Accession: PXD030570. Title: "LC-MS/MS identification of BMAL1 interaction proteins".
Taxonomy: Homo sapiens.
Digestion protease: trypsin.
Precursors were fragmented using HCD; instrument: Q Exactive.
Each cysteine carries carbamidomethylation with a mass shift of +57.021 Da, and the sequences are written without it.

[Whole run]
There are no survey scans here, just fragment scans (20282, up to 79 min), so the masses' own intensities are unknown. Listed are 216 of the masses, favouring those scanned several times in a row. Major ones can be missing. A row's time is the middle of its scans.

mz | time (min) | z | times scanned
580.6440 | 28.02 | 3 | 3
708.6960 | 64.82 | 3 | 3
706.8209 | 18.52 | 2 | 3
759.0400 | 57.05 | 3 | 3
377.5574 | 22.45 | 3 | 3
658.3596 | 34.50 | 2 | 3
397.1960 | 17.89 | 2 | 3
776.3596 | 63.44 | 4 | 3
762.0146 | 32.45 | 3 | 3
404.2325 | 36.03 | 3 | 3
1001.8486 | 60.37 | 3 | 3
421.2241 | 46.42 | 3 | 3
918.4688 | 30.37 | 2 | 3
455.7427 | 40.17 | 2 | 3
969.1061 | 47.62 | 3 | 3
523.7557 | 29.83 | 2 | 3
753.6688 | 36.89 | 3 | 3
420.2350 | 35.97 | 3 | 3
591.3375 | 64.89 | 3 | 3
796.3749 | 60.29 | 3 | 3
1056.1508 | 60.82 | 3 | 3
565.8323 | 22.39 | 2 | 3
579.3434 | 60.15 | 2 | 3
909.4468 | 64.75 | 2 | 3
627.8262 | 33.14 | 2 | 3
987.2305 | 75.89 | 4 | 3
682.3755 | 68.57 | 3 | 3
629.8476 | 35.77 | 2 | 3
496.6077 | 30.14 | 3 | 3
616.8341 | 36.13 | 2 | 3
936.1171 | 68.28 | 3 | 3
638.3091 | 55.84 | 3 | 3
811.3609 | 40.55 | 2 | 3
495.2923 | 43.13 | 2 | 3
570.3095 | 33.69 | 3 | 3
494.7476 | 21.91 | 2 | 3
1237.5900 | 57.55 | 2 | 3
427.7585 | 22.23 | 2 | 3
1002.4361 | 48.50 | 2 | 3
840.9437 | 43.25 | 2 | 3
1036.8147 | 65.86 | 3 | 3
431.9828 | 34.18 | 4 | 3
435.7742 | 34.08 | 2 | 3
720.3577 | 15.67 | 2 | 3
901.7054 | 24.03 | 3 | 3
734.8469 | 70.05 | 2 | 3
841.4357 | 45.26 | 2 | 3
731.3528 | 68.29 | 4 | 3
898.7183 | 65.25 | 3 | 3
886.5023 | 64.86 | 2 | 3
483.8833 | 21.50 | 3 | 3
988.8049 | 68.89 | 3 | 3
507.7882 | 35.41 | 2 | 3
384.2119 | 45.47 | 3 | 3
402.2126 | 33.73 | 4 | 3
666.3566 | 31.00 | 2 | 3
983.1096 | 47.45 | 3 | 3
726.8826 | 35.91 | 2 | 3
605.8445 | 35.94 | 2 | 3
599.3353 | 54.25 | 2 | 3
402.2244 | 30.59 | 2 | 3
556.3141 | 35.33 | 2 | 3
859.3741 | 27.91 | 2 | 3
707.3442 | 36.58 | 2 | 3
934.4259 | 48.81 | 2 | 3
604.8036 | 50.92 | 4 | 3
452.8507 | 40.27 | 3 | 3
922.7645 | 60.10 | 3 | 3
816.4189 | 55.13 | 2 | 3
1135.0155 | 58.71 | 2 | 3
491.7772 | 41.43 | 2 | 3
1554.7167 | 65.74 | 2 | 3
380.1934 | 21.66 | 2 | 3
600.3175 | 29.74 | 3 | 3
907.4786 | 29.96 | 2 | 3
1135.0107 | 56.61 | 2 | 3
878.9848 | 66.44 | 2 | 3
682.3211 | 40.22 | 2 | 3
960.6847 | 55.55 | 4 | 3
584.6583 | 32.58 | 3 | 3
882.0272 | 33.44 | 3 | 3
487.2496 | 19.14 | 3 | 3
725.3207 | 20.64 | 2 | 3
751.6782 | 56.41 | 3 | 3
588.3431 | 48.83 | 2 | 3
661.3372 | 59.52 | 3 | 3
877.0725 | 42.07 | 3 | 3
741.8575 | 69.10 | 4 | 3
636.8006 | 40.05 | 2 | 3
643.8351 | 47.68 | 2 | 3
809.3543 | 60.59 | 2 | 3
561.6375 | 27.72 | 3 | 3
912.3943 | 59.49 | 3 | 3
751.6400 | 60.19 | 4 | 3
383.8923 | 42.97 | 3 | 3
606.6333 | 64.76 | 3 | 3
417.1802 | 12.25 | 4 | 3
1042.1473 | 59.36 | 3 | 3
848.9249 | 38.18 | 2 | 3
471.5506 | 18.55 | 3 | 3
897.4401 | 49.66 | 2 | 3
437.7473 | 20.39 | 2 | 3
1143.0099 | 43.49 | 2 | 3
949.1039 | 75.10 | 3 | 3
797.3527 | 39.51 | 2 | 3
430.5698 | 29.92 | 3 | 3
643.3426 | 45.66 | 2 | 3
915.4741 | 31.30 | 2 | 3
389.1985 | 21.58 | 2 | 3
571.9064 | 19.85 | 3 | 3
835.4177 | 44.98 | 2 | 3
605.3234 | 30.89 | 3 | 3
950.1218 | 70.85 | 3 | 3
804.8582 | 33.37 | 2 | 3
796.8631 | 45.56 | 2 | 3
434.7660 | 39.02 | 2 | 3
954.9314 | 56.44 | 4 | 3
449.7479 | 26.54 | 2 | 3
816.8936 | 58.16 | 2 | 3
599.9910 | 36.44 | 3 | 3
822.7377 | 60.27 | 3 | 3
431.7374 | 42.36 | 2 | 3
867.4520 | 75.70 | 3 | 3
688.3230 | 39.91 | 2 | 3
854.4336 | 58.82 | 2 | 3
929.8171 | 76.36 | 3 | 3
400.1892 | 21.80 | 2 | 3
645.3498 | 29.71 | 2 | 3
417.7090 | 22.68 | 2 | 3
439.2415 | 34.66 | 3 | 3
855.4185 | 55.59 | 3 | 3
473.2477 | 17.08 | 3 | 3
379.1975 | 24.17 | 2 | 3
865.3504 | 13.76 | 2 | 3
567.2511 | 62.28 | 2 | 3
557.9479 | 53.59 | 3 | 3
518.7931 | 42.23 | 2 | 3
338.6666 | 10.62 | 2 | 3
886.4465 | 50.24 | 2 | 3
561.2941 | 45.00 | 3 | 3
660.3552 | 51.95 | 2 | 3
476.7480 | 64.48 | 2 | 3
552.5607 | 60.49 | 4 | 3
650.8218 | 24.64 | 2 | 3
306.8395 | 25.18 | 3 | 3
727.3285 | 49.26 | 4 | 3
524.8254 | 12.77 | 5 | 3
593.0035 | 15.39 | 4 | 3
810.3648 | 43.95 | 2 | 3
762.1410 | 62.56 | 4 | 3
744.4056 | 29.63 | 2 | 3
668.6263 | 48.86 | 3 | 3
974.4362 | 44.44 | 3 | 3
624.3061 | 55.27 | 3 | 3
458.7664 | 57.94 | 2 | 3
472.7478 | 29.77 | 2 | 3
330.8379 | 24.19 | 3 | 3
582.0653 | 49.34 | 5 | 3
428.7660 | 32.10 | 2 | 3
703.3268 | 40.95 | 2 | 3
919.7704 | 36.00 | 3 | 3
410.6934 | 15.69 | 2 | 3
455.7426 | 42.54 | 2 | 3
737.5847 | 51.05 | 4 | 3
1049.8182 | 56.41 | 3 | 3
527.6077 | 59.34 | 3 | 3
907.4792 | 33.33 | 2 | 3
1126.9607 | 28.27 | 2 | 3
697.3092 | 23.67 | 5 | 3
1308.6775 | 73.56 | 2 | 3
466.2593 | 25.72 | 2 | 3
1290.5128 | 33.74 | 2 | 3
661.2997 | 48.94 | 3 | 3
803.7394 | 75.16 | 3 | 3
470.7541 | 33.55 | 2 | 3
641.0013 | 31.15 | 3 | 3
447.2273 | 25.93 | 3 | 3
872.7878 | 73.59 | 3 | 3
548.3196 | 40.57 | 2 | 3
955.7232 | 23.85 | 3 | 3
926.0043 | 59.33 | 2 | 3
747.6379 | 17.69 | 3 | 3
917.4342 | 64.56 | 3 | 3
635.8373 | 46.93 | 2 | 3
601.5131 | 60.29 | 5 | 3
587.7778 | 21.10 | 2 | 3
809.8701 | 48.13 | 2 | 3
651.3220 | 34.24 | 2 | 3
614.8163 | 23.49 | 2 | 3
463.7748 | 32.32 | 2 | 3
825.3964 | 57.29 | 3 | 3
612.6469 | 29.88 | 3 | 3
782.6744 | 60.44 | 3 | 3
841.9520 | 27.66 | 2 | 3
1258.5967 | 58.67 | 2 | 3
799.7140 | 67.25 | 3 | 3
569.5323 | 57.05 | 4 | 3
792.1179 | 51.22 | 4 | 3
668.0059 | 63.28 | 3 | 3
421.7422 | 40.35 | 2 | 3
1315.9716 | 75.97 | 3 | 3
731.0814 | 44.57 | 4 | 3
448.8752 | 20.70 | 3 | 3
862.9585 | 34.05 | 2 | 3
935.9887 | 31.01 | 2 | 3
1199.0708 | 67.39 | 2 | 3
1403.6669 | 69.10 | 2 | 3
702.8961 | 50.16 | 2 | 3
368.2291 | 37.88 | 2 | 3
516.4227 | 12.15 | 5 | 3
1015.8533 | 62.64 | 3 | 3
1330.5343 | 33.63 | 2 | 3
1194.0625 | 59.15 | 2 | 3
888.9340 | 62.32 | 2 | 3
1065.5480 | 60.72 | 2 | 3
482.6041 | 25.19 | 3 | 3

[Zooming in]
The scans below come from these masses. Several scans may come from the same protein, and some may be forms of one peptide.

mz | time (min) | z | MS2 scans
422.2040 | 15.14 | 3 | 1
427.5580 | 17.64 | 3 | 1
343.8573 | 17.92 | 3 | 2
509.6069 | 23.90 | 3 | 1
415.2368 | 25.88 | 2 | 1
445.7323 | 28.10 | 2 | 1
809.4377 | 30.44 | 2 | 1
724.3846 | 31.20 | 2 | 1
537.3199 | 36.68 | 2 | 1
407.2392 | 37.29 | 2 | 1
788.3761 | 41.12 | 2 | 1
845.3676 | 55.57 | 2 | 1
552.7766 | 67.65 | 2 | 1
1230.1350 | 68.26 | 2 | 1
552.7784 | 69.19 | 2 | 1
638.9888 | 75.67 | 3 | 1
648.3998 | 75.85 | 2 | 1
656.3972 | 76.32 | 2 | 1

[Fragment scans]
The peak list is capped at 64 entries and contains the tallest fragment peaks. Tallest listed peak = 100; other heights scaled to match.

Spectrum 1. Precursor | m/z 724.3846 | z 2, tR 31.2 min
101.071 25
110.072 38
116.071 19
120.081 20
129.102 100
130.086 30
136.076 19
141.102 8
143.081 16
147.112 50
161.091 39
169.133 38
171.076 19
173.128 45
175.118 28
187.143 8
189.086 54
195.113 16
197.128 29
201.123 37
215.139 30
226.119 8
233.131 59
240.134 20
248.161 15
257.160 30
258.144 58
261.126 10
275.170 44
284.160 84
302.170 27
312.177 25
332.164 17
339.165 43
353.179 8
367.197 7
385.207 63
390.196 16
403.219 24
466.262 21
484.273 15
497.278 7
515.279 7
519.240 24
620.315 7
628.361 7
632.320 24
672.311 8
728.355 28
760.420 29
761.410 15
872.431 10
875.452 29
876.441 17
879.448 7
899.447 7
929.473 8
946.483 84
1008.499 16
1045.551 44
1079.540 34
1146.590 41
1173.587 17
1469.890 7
Marked peaks: y(1) 147.112, y(2) 275.170, y(3) 390.196, y(4) 519.240, y(5) 632.320, y(6) 760.420, y(7) 875.452, y(8) 946.483, y(9) 1045.551, y(10) 1146.590, b(2) 189.086, b(3) 302.170, b(4) 403.219, b(11) 1173.587, y(1)-H2O 129.102, y(1)-NH3 130.086, y(2)-H2O 257.160, y(2)-NH3 258.144, b(2)-H2O 171.076, b(3)-H2O 284.160, b(4)-H2O 385.207, b(5)-H2O 484.273, a(2) 161.091, int SL-CO 173.128, int LT-CO 187.143, int LT-H2O 197.128, int SL 201.123, int LT 215.139, immonium Q 101.071
First choice: TSLTVADKIEDQK (prob. 99%)

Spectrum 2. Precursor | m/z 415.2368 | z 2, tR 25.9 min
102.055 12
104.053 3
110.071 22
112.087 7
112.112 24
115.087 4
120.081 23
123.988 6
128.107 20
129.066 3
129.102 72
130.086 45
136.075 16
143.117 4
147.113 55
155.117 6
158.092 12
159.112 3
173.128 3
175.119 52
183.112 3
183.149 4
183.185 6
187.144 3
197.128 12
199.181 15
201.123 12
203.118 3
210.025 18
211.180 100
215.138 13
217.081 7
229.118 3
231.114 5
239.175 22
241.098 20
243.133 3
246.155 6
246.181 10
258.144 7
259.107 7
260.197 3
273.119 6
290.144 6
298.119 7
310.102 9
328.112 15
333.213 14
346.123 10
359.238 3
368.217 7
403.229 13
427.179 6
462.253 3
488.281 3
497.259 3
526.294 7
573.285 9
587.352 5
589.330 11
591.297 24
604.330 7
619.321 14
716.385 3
Marked peaks: y(1) 147.113, y(2) 246.181, y(3) 333.213, y(4) 462.253, y(5) 591.297, b(2) 239.175, b(3) 368.217, b(4) 497.259, y(1)-H2O 129.102, y(1)-NH3 130.086, y(5)-H2O 573.285, a(1) 112.112, a(2) 211.180, int EES-H2O 328.112, int EES 346.123, immonium E 102.055
First choice: [Delta:H(2)C(2)]-LVEESVK (prob. 80%); or something unlisted (prob. 20%)

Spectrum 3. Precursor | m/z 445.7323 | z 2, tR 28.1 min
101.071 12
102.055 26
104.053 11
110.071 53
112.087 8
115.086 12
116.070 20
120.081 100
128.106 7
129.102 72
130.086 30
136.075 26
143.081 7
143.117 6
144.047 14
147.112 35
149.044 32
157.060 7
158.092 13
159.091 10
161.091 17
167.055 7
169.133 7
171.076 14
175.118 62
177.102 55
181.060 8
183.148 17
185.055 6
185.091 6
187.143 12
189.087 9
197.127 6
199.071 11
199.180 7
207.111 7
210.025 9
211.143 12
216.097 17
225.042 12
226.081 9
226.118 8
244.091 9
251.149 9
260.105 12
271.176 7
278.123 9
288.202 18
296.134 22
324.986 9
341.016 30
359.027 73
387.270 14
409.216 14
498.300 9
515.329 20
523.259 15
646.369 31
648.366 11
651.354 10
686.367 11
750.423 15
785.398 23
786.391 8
Marked peaks: y(1) 175.118, y(2) 288.202, y(3) 387.270, y(4) 515.329, y(5) 646.369, b(2) 244.091, y(1)-NH3 158.092, y(2)-NH3 271.176, y(4)-NH3 498.300, b(2)-H2O 226.081, a(2) 216.097, immonium Q 101.071, immonium E 102.055, immonium M 104.053, immonium R-NH3 112.087
First choice: NEMQVLR via the M+1 peak (prob. 99%)

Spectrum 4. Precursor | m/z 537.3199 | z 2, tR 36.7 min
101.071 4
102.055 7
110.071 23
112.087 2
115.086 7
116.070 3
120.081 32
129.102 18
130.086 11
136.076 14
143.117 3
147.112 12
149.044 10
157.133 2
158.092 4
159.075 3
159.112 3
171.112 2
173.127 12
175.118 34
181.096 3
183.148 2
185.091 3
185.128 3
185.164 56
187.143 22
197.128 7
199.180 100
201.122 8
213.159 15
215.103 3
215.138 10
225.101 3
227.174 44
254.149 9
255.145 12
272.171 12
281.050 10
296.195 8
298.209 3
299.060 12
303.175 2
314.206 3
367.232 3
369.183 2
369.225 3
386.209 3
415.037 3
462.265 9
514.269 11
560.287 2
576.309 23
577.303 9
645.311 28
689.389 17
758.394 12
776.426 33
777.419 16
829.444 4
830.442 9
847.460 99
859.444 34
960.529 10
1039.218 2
Marked peaks: y(1) 175.118, y(4) 462.265, y(5) 576.309, y(6) 689.389, y(7) 776.426, y(8) 847.460, b(2) 227.174, b(3) 298.209, y(1)-NH3 158.092, y(8)-H2O 829.444, y(8)-NH3 830.442, b(4)-H2O 367.232, a(2) 199.180, int LA-CO 157.133, int AS 159.075, int SI-CO 173.127, int LA 185.128, int SI 201.122, immonium R-NH3 112.087
First choice: LLASINSTVR (prob. 99%)
Likely also present: VITIMQNPR [z=2] - b(2) 213.159, y(2) 272.171, b(3) 314.206, y(4) 514.269, y(5) 645.311, y(6) 758.394, y(7) 859.444

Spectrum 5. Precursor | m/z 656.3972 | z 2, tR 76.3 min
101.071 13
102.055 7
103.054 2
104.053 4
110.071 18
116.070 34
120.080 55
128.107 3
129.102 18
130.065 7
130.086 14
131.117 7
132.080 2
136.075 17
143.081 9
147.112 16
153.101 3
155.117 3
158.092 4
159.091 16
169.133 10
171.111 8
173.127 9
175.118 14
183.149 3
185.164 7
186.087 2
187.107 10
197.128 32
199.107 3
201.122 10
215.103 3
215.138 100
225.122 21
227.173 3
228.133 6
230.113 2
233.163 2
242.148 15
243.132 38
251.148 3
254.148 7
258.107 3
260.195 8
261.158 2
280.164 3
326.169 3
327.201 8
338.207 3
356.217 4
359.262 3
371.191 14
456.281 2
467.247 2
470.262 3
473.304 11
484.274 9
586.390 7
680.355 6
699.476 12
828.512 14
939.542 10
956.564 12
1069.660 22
Marked peaks: y(1) 147.112, y(2) 260.195, y(3) 359.262, y(4) 473.304, y(5) 586.390, y(6) 699.476, y(7) 828.512, y(8) 956.564, y(9) 1069.660, b(2) 243.132, b(3) 356.217, b(4) 484.274, y(1)-H2O 129.102, y(1)-NH3 130.086, y(4)-NH3 456.281, y(8)-NH3 939.542, b(2)-H2O 225.122, b(3)-H2O 338.207, b(4)-NH3 467.247, a(1) 116.070, a(2) 215.138, int LI 227.173, int IN 228.133, int QE-CO 230.113, int LQ 242.148, int QE 258.107, int INV 327.201, int LQE 371.191, int VLQE 470.262, immonium Q 101.071, immonium E 102.055
First choice: [Acetyl]-TVLQELINVLK (prob. 65%); or something unlisted (prob. 35%)

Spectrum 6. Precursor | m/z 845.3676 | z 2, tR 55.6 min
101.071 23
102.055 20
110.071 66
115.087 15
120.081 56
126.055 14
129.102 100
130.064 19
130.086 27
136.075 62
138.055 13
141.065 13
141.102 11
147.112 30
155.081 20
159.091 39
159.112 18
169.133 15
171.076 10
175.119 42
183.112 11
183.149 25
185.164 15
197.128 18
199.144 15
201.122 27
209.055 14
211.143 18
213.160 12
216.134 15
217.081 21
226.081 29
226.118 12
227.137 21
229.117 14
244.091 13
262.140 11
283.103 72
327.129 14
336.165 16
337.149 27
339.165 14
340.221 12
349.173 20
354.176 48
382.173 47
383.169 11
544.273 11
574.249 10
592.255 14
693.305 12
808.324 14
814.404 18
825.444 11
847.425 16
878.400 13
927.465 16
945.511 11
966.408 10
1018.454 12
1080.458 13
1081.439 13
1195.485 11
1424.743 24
Marked peaks: none made
First choice: no confident match

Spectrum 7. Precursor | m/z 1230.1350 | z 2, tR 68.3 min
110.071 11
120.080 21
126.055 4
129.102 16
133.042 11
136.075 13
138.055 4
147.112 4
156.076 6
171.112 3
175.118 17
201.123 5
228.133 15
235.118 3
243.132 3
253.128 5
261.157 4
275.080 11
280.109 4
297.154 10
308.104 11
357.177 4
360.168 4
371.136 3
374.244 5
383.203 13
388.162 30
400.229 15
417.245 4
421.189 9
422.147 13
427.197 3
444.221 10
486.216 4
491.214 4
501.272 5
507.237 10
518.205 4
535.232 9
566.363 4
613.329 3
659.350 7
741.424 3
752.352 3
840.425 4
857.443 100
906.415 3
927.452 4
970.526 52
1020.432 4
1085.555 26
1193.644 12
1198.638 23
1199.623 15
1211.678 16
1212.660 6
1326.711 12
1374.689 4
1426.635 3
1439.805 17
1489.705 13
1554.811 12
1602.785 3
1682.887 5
Marked peaks: y(1) 175.118, y(3) 400.229, y(4) 501.272, y(6) 659.350, y(8) 857.443, y(9) 970.526, y(10) 1085.555, y(11) 1198.638, y(13) 1439.805, y(15) 1682.887, b(2) 228.133, b(3) 388.162, b(4) 535.232, b(8) 1020.432, b(11) 1374.689, y(3)-NH3 383.203, y(8)-NH3 840.425, b(3)-NH3 371.136, b(4)-NH3 518.205, a(3) 360.168, a(4) 507.237, int LE 243.132, int FL 261.157, int NC 275.080, int CF-CO 280.109, int CF 308.104, int QDL 357.177, int CFL 421.189, int NCF 422.147, int LEQD 486.216, immonium F 120.080, immonium C(cam) 133.042
First choice: LNCFLEQDLKLDIPTGTTPQR (prob. 99%)

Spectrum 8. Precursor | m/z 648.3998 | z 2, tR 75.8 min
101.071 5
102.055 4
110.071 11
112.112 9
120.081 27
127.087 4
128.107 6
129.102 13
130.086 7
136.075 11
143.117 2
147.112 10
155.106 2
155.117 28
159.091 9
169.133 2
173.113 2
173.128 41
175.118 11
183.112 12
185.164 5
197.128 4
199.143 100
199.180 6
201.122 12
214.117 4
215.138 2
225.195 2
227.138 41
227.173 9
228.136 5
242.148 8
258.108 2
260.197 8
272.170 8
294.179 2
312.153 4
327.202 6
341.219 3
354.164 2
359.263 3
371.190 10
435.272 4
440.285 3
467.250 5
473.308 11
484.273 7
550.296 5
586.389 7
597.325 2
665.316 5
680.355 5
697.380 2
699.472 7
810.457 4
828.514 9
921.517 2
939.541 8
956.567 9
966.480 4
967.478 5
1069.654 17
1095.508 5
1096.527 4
Marked peaks: y(1) 147.112, y(2) 260.197, y(3) 359.263, y(4) 473.308, y(5) 586.389, y(6) 699.472, y(7) 828.514, y(8) 956.567, y(9) 1069.654, b(2) 227.138, b(5) 597.325, y(1)-H2O 129.102, y(1)-NH3 130.086, y(8)-NH3 939.541, a(2) 199.143, int LI-CO 199.180, int NV 214.117, int LI 227.173, int LQ 242.148, int QE 258.108, int INV 327.202, int VLQ 341.219, int LQE 371.190, int LINV 440.285, int LQEL 484.273, immonium Q 101.071, immonium E 102.055
First choice: [Delta:H(2)C(2)]-TVLQELINVLK (prob. 80%); or something unlisted (prob. 20%)

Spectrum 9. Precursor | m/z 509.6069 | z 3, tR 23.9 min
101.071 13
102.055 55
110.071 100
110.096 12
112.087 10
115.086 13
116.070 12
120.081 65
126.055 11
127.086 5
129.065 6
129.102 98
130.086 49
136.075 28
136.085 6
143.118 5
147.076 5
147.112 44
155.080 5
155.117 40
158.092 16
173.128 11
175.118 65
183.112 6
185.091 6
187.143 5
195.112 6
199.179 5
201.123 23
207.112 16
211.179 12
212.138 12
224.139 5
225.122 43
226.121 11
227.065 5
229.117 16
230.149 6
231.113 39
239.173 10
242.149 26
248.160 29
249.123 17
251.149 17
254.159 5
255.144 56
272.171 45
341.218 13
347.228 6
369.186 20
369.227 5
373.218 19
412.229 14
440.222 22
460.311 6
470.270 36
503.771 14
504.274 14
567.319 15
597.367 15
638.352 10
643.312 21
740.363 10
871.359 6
Marked peaks: y(1) 147.112, y(2) 248.160, y(3) 347.228, y(4) 460.311, y(5) 597.367, b(2) 242.149, b(3) 341.218, y(1)-H2O 129.102, y(1)-NH3 130.086, y(2)-H2O 230.149, y(2)-NH3^2 116.070, b(2)-H2O 224.139, b(2)-NH3 225.122, immonium E 102.055, immonium H 110.071
First choice: [Delta:H(2)C(2)]-SKVEETTEHLVTK (prob. 75%); or something unlisted (prob. 25%)

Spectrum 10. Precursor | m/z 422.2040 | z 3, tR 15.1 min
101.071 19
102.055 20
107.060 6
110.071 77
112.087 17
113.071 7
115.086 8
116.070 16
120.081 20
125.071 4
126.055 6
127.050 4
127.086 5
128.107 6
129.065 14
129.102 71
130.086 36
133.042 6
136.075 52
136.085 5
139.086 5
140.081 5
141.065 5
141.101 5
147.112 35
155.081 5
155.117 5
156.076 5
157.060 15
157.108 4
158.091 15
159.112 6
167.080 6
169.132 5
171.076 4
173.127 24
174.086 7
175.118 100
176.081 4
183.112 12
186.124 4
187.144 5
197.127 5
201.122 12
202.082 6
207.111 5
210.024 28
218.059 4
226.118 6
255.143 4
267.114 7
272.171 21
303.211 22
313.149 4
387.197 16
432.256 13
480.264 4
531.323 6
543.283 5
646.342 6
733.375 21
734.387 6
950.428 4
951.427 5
Marked peaks: y(1) 175.118, y(2) 303.211, y(3) 432.256, y(4) 531.323, y(5) 646.342, y(6) 733.375, y(8) 950.428, b(2) 202.082, y(1)-H2O 157.108, y(1)-NH3 158.091, a(2) 174.086, immonium E 102.055, immonium R-NH3 112.087, immonium C(cam) 133.042, y(8)+i 951.427
First choice: NSIGCSDVEKR (prob. 99%)

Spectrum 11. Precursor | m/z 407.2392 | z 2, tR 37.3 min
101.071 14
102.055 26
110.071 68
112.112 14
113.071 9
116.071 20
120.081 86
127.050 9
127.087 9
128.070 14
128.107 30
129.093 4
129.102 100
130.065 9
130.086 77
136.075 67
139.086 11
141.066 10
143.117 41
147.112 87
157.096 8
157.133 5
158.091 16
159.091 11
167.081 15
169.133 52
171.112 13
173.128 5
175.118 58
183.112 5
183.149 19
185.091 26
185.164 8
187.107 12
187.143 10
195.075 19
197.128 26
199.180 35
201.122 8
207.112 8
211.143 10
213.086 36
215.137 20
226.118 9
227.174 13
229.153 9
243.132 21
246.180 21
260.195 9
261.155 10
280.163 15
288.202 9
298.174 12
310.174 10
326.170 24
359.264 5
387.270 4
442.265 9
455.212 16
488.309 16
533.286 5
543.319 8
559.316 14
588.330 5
Marked peaks: y(1) 147.112, y(2) 246.180, y(3) 359.264, y(4) 488.309, b(2) 213.086, b(3) 326.170, b(4) 455.212, y(1)-H2O 129.102, y(1)-NH3 130.086, y(2)-NH3 229.153, b(2)-H2O 195.075, a(1) 128.070, a(2) 185.091, a(3) 298.174, immonium E 102.055
First choice: [Delta:H(2)C(2)]-EGLEIVK (prob. 50%); or PVEEVLK (prob. 35%)

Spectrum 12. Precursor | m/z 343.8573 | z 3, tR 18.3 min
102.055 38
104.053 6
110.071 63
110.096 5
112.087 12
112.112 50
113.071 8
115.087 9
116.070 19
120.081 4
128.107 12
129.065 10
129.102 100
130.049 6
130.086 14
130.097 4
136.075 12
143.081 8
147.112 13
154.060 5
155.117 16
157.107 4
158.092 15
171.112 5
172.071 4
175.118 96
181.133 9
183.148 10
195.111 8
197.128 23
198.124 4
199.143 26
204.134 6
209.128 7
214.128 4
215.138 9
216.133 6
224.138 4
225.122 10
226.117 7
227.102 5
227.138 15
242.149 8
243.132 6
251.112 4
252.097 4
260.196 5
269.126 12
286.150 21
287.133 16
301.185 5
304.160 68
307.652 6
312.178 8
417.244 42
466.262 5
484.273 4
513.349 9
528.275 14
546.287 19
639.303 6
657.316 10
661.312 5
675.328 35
Marked peaks: y(1) 175.118, y(2) 304.160, y(3) 417.244, y(3)^2 209.128, y(4) 546.287, y(5) 675.328, b(2) 242.149, b(4) 484.273, y(1)-H2O 157.107, y(1)-NH3 158.092, y(2)-H2O 286.150, y(2)-NH3 287.133, y(4)-H2O 528.275, y(5)-H2O 657.316, b(2)-H2O 224.138, b(2)-NH3 225.122, b(4)-H2O 466.262, immonium E 102.055, immonium R-NH3 112.087
First choice: QLLEELER (prob. 50%); or QLIEELER (prob. 50%)

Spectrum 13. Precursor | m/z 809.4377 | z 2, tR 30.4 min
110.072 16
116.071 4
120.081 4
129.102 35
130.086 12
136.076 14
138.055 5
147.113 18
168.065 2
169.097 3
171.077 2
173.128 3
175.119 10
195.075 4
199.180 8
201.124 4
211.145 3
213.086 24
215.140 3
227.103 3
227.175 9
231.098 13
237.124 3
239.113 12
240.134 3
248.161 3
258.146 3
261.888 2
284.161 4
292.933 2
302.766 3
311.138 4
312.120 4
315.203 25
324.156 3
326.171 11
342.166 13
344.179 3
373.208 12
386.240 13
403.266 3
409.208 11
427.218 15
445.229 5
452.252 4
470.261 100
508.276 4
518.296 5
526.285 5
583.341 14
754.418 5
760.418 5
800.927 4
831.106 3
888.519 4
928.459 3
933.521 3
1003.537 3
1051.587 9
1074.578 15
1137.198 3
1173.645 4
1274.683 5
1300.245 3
Marked peaks: y(1) 147.113, y(3) 403.266, y(4) 518.296, y(6) 760.418, y(7) 888.519, y(8) 1003.537, y(9) 1074.578, y(10) 1173.645, y(11) 1274.683, b(2) 231.098, b(3) 344.179, b(4) 445.229, y(1)-H2O 129.102, y(1)-NH3 130.086, y(3)-NH3 386.240, b(2)-H2O 213.086, b(3)-H2O 326.171, b(4)-H2O 427.218, b(5)-H2O 526.285, a(1) 116.071, precursor-NH3^2 800.927
First choice: [Acetyl]-TSLTVADKIEDQKK (prob. 85%); or something unlisted (prob. 15%)

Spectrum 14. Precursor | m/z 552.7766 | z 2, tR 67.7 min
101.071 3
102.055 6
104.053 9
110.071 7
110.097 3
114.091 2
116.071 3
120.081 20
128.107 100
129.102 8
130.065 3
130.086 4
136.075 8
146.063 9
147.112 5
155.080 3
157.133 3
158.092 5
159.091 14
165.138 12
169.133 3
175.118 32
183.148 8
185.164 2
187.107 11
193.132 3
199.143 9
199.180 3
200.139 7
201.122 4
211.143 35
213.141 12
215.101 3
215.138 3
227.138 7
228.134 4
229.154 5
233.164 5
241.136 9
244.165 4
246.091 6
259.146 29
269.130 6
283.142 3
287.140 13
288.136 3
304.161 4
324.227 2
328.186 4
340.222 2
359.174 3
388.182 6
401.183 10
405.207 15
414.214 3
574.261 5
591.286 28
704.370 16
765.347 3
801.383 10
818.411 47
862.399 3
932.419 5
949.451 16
Marked peaks: y(1) 175.118, y(2) 304.161, y(3) 405.207, y(4) 591.286, y(5) 704.370, y(6) 818.411, y(7) 949.451, b(2) 287.140, b(3) 401.183, y(1)-NH3 158.092, y(3)-NH3 388.182, y(4)-NH3 574.261, y(7)-NH3 932.419, b(2)-H2O 269.130, a(1) 128.107, a(2) 259.146, int NL-CO 200.139, int NL 228.134, int MN 246.091, int MNL 359.174, int NLW 414.214, immonium E 102.055, immonium M 104.053, immonium W 159.091
First choice: [Acetyl]-LMNLWTER (prob. 85%); or something unlisted (prob. 15%)

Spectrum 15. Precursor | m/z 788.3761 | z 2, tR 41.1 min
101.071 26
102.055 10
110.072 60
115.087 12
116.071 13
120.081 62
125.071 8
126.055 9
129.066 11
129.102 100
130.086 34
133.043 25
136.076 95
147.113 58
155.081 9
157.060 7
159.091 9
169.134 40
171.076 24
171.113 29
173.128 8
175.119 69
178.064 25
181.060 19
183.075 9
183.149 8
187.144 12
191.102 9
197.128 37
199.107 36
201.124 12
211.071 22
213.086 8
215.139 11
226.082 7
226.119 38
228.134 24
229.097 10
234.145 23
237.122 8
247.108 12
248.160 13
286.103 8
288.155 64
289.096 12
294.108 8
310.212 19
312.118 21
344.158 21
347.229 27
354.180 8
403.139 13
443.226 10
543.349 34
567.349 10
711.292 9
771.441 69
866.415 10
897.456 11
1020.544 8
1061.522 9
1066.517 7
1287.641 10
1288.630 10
Marked peaks: y(1) 147.113, y(2) 234.145, y(9) 897.456, b(2) 289.096, b(3) 403.139, y(1)-H2O 129.102, y(1)-NH3 130.086, a(1) 133.043, immonium Q 101.071, immonium Y 136.076
First choice: CQNIYLTTGYAGSK (prob. 90%)

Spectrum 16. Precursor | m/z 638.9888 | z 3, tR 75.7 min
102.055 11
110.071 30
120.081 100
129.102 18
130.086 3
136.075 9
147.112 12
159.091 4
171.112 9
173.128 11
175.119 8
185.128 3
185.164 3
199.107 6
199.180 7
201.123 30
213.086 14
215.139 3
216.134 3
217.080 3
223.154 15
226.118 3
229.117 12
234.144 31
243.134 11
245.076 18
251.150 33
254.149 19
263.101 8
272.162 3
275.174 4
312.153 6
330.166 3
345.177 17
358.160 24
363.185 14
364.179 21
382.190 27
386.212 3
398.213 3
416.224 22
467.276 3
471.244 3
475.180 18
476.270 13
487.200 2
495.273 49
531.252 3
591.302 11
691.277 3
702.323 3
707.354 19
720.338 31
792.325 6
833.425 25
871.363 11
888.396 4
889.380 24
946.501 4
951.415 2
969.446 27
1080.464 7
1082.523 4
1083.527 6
Marked peaks: y(1) 147.112, y(2) 234.144, y(3) 363.185, y(4) 476.270, y(5) 591.302, y(6) 720.338, y(7) 833.425, y(8) 946.501, b(2) 251.150, b(3) 382.190, b(4) 495.273, b(6) 707.354, b(8) 969.446, b(9) 1082.523, y(1)-H2O 129.102, y(1)-NH3 130.086, y(2)-H2O 216.134, y(3)-H2O 345.177, y(6)-H2O 702.323, b(3)-H2O 364.179, a(2) 223.154, a(4) 467.276, int DL-CO 201.123, int PD 213.086, int LE-CO 215.139, int ES 217.080, int DL 229.117, int LE 243.134, int ED 245.076, int DF 263.101, int IES-H2O 312.153, int IES 330.166, int LED 358.160, int DLLE 471.244, int PDFD 475.180, int EDIE 487.200, immonium E 102.055, immonium H 110.071, immonium F 120.081
First choice: HLMLPDFDLLEDIESK (prob. 99%)

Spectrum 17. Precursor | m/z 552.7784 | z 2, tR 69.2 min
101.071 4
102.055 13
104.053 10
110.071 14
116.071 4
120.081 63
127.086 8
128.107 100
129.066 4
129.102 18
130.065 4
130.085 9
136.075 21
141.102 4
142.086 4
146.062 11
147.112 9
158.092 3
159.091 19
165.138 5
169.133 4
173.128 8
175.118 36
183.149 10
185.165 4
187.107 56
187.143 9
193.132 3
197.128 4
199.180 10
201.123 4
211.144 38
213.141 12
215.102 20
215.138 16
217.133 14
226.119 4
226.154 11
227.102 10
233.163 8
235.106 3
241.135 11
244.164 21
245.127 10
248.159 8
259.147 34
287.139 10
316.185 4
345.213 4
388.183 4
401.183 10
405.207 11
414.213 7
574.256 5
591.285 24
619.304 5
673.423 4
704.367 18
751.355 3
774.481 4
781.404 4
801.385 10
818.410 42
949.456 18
The same precursor as scan 14, but 2 min later. The peaks in common include scan 14's b(2), b(3), y(1), y(3), y(4), y(5), y(6) and y(7).
Marked peaks: y(1) 175.118, y(3) 405.207, y(4) 591.285, y(5) 704.367, y(6) 818.410, y(7) 949.456, b(2) 287.139, b(3) 401.183, b(6) 801.385, y(1)-NH3 158.092, y(3)-NH3 388.183, y(4)-NH3 574.256, a(1) 128.107, a(2) 259.147, int NLW 414.213, immonium E 102.055, immonium M 104.053, immonium W 159.091
First choice: [Acetyl]-LMNLWTER (prob. 85%); or something unlisted (prob. 15%)

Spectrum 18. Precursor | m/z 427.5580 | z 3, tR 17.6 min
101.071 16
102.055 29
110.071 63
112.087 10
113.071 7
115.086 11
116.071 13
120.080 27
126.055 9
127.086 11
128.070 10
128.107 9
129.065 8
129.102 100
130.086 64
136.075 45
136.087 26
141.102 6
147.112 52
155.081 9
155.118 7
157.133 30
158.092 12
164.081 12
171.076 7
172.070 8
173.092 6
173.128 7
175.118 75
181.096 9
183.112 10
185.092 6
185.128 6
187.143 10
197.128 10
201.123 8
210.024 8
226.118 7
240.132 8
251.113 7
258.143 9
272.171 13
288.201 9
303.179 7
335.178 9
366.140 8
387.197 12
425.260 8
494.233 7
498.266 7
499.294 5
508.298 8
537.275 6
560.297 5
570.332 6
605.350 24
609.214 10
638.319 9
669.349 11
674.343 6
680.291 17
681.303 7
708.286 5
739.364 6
Marked peaks: y(1) 147.112, y(5) 560.297, y(6) 674.343, b(1) 164.081, b(2) 251.113, b(3) 366.140, b(4) 494.233, y(1)-H2O 129.102, y(1)-NH3 130.086, y(2)-H2O 258.143, a(1) 136.087, immonium E 102.055, immonium H 110.071
First choice: [Delta:H(2)C(2)]-HSDKLNGNLEK (prob. 80%); or something unlisted (prob. 20%)

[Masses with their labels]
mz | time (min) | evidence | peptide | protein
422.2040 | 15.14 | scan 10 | NSIGCSDVEKR | PAXBP1
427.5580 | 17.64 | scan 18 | [Delta:H(2)C(2)]-HSDKLNGNLEK (uncertain) | KIF11, if the peptide is right
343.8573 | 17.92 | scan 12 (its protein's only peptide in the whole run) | QLLEELER (I or L uncertain) | ARGLU1 (rests on one peptide)
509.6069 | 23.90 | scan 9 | [Delta:H(2)C(2)]-SKVEETTEHLVTK (uncertain) | KIF11, if the peptide is right
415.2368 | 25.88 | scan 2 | [Delta:H(2)C(2)]-LVEESVK (uncertain) | KIF11, if the peptide is right
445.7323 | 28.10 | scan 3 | NEMQVLR via the M+1 peak | ARAF
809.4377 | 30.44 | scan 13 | [Acetyl]-TSLTVADKIEDQKK | KIF11
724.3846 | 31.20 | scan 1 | TSLTVADKIEDQK | KIF11
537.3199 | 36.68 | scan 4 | LLASINSTVR | DDB1
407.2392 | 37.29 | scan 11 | [Delta:H(2)C(2)]-EGLEIVK (uncertain) | XRCC5, if the peptide is right
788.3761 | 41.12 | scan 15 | CQNIYLTTGYAGSK | NKRF
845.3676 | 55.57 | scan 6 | unknown | -
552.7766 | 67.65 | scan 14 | [Acetyl]-LMNLWTER | KIF11
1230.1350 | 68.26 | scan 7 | LNCFLEQDLKLDIPTGTTPQR | KIF11
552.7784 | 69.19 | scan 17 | [Acetyl]-LMNLWTER | KIF11
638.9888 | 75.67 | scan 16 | HLMLPDFDLLEDIESK | XRCC5
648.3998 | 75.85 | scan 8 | [Delta:H(2)C(2)]-TVLQELINVLK (uncertain) | KIF11, if the peptide is right
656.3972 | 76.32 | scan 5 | [Acetyl]-TVLQELINVLK (uncertain) | KIF11, if the peptide is right

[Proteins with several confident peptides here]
- Scans 1, 7, 13, 14 and 17: 4 peptides of Kinesin-like protein KIF11 (KIF11, P52732). These scans cover residues 660-673, 725-732 and 909-929 of its 1056 residues. Scans 2, 5, 8, 9 and 18 may belong here too.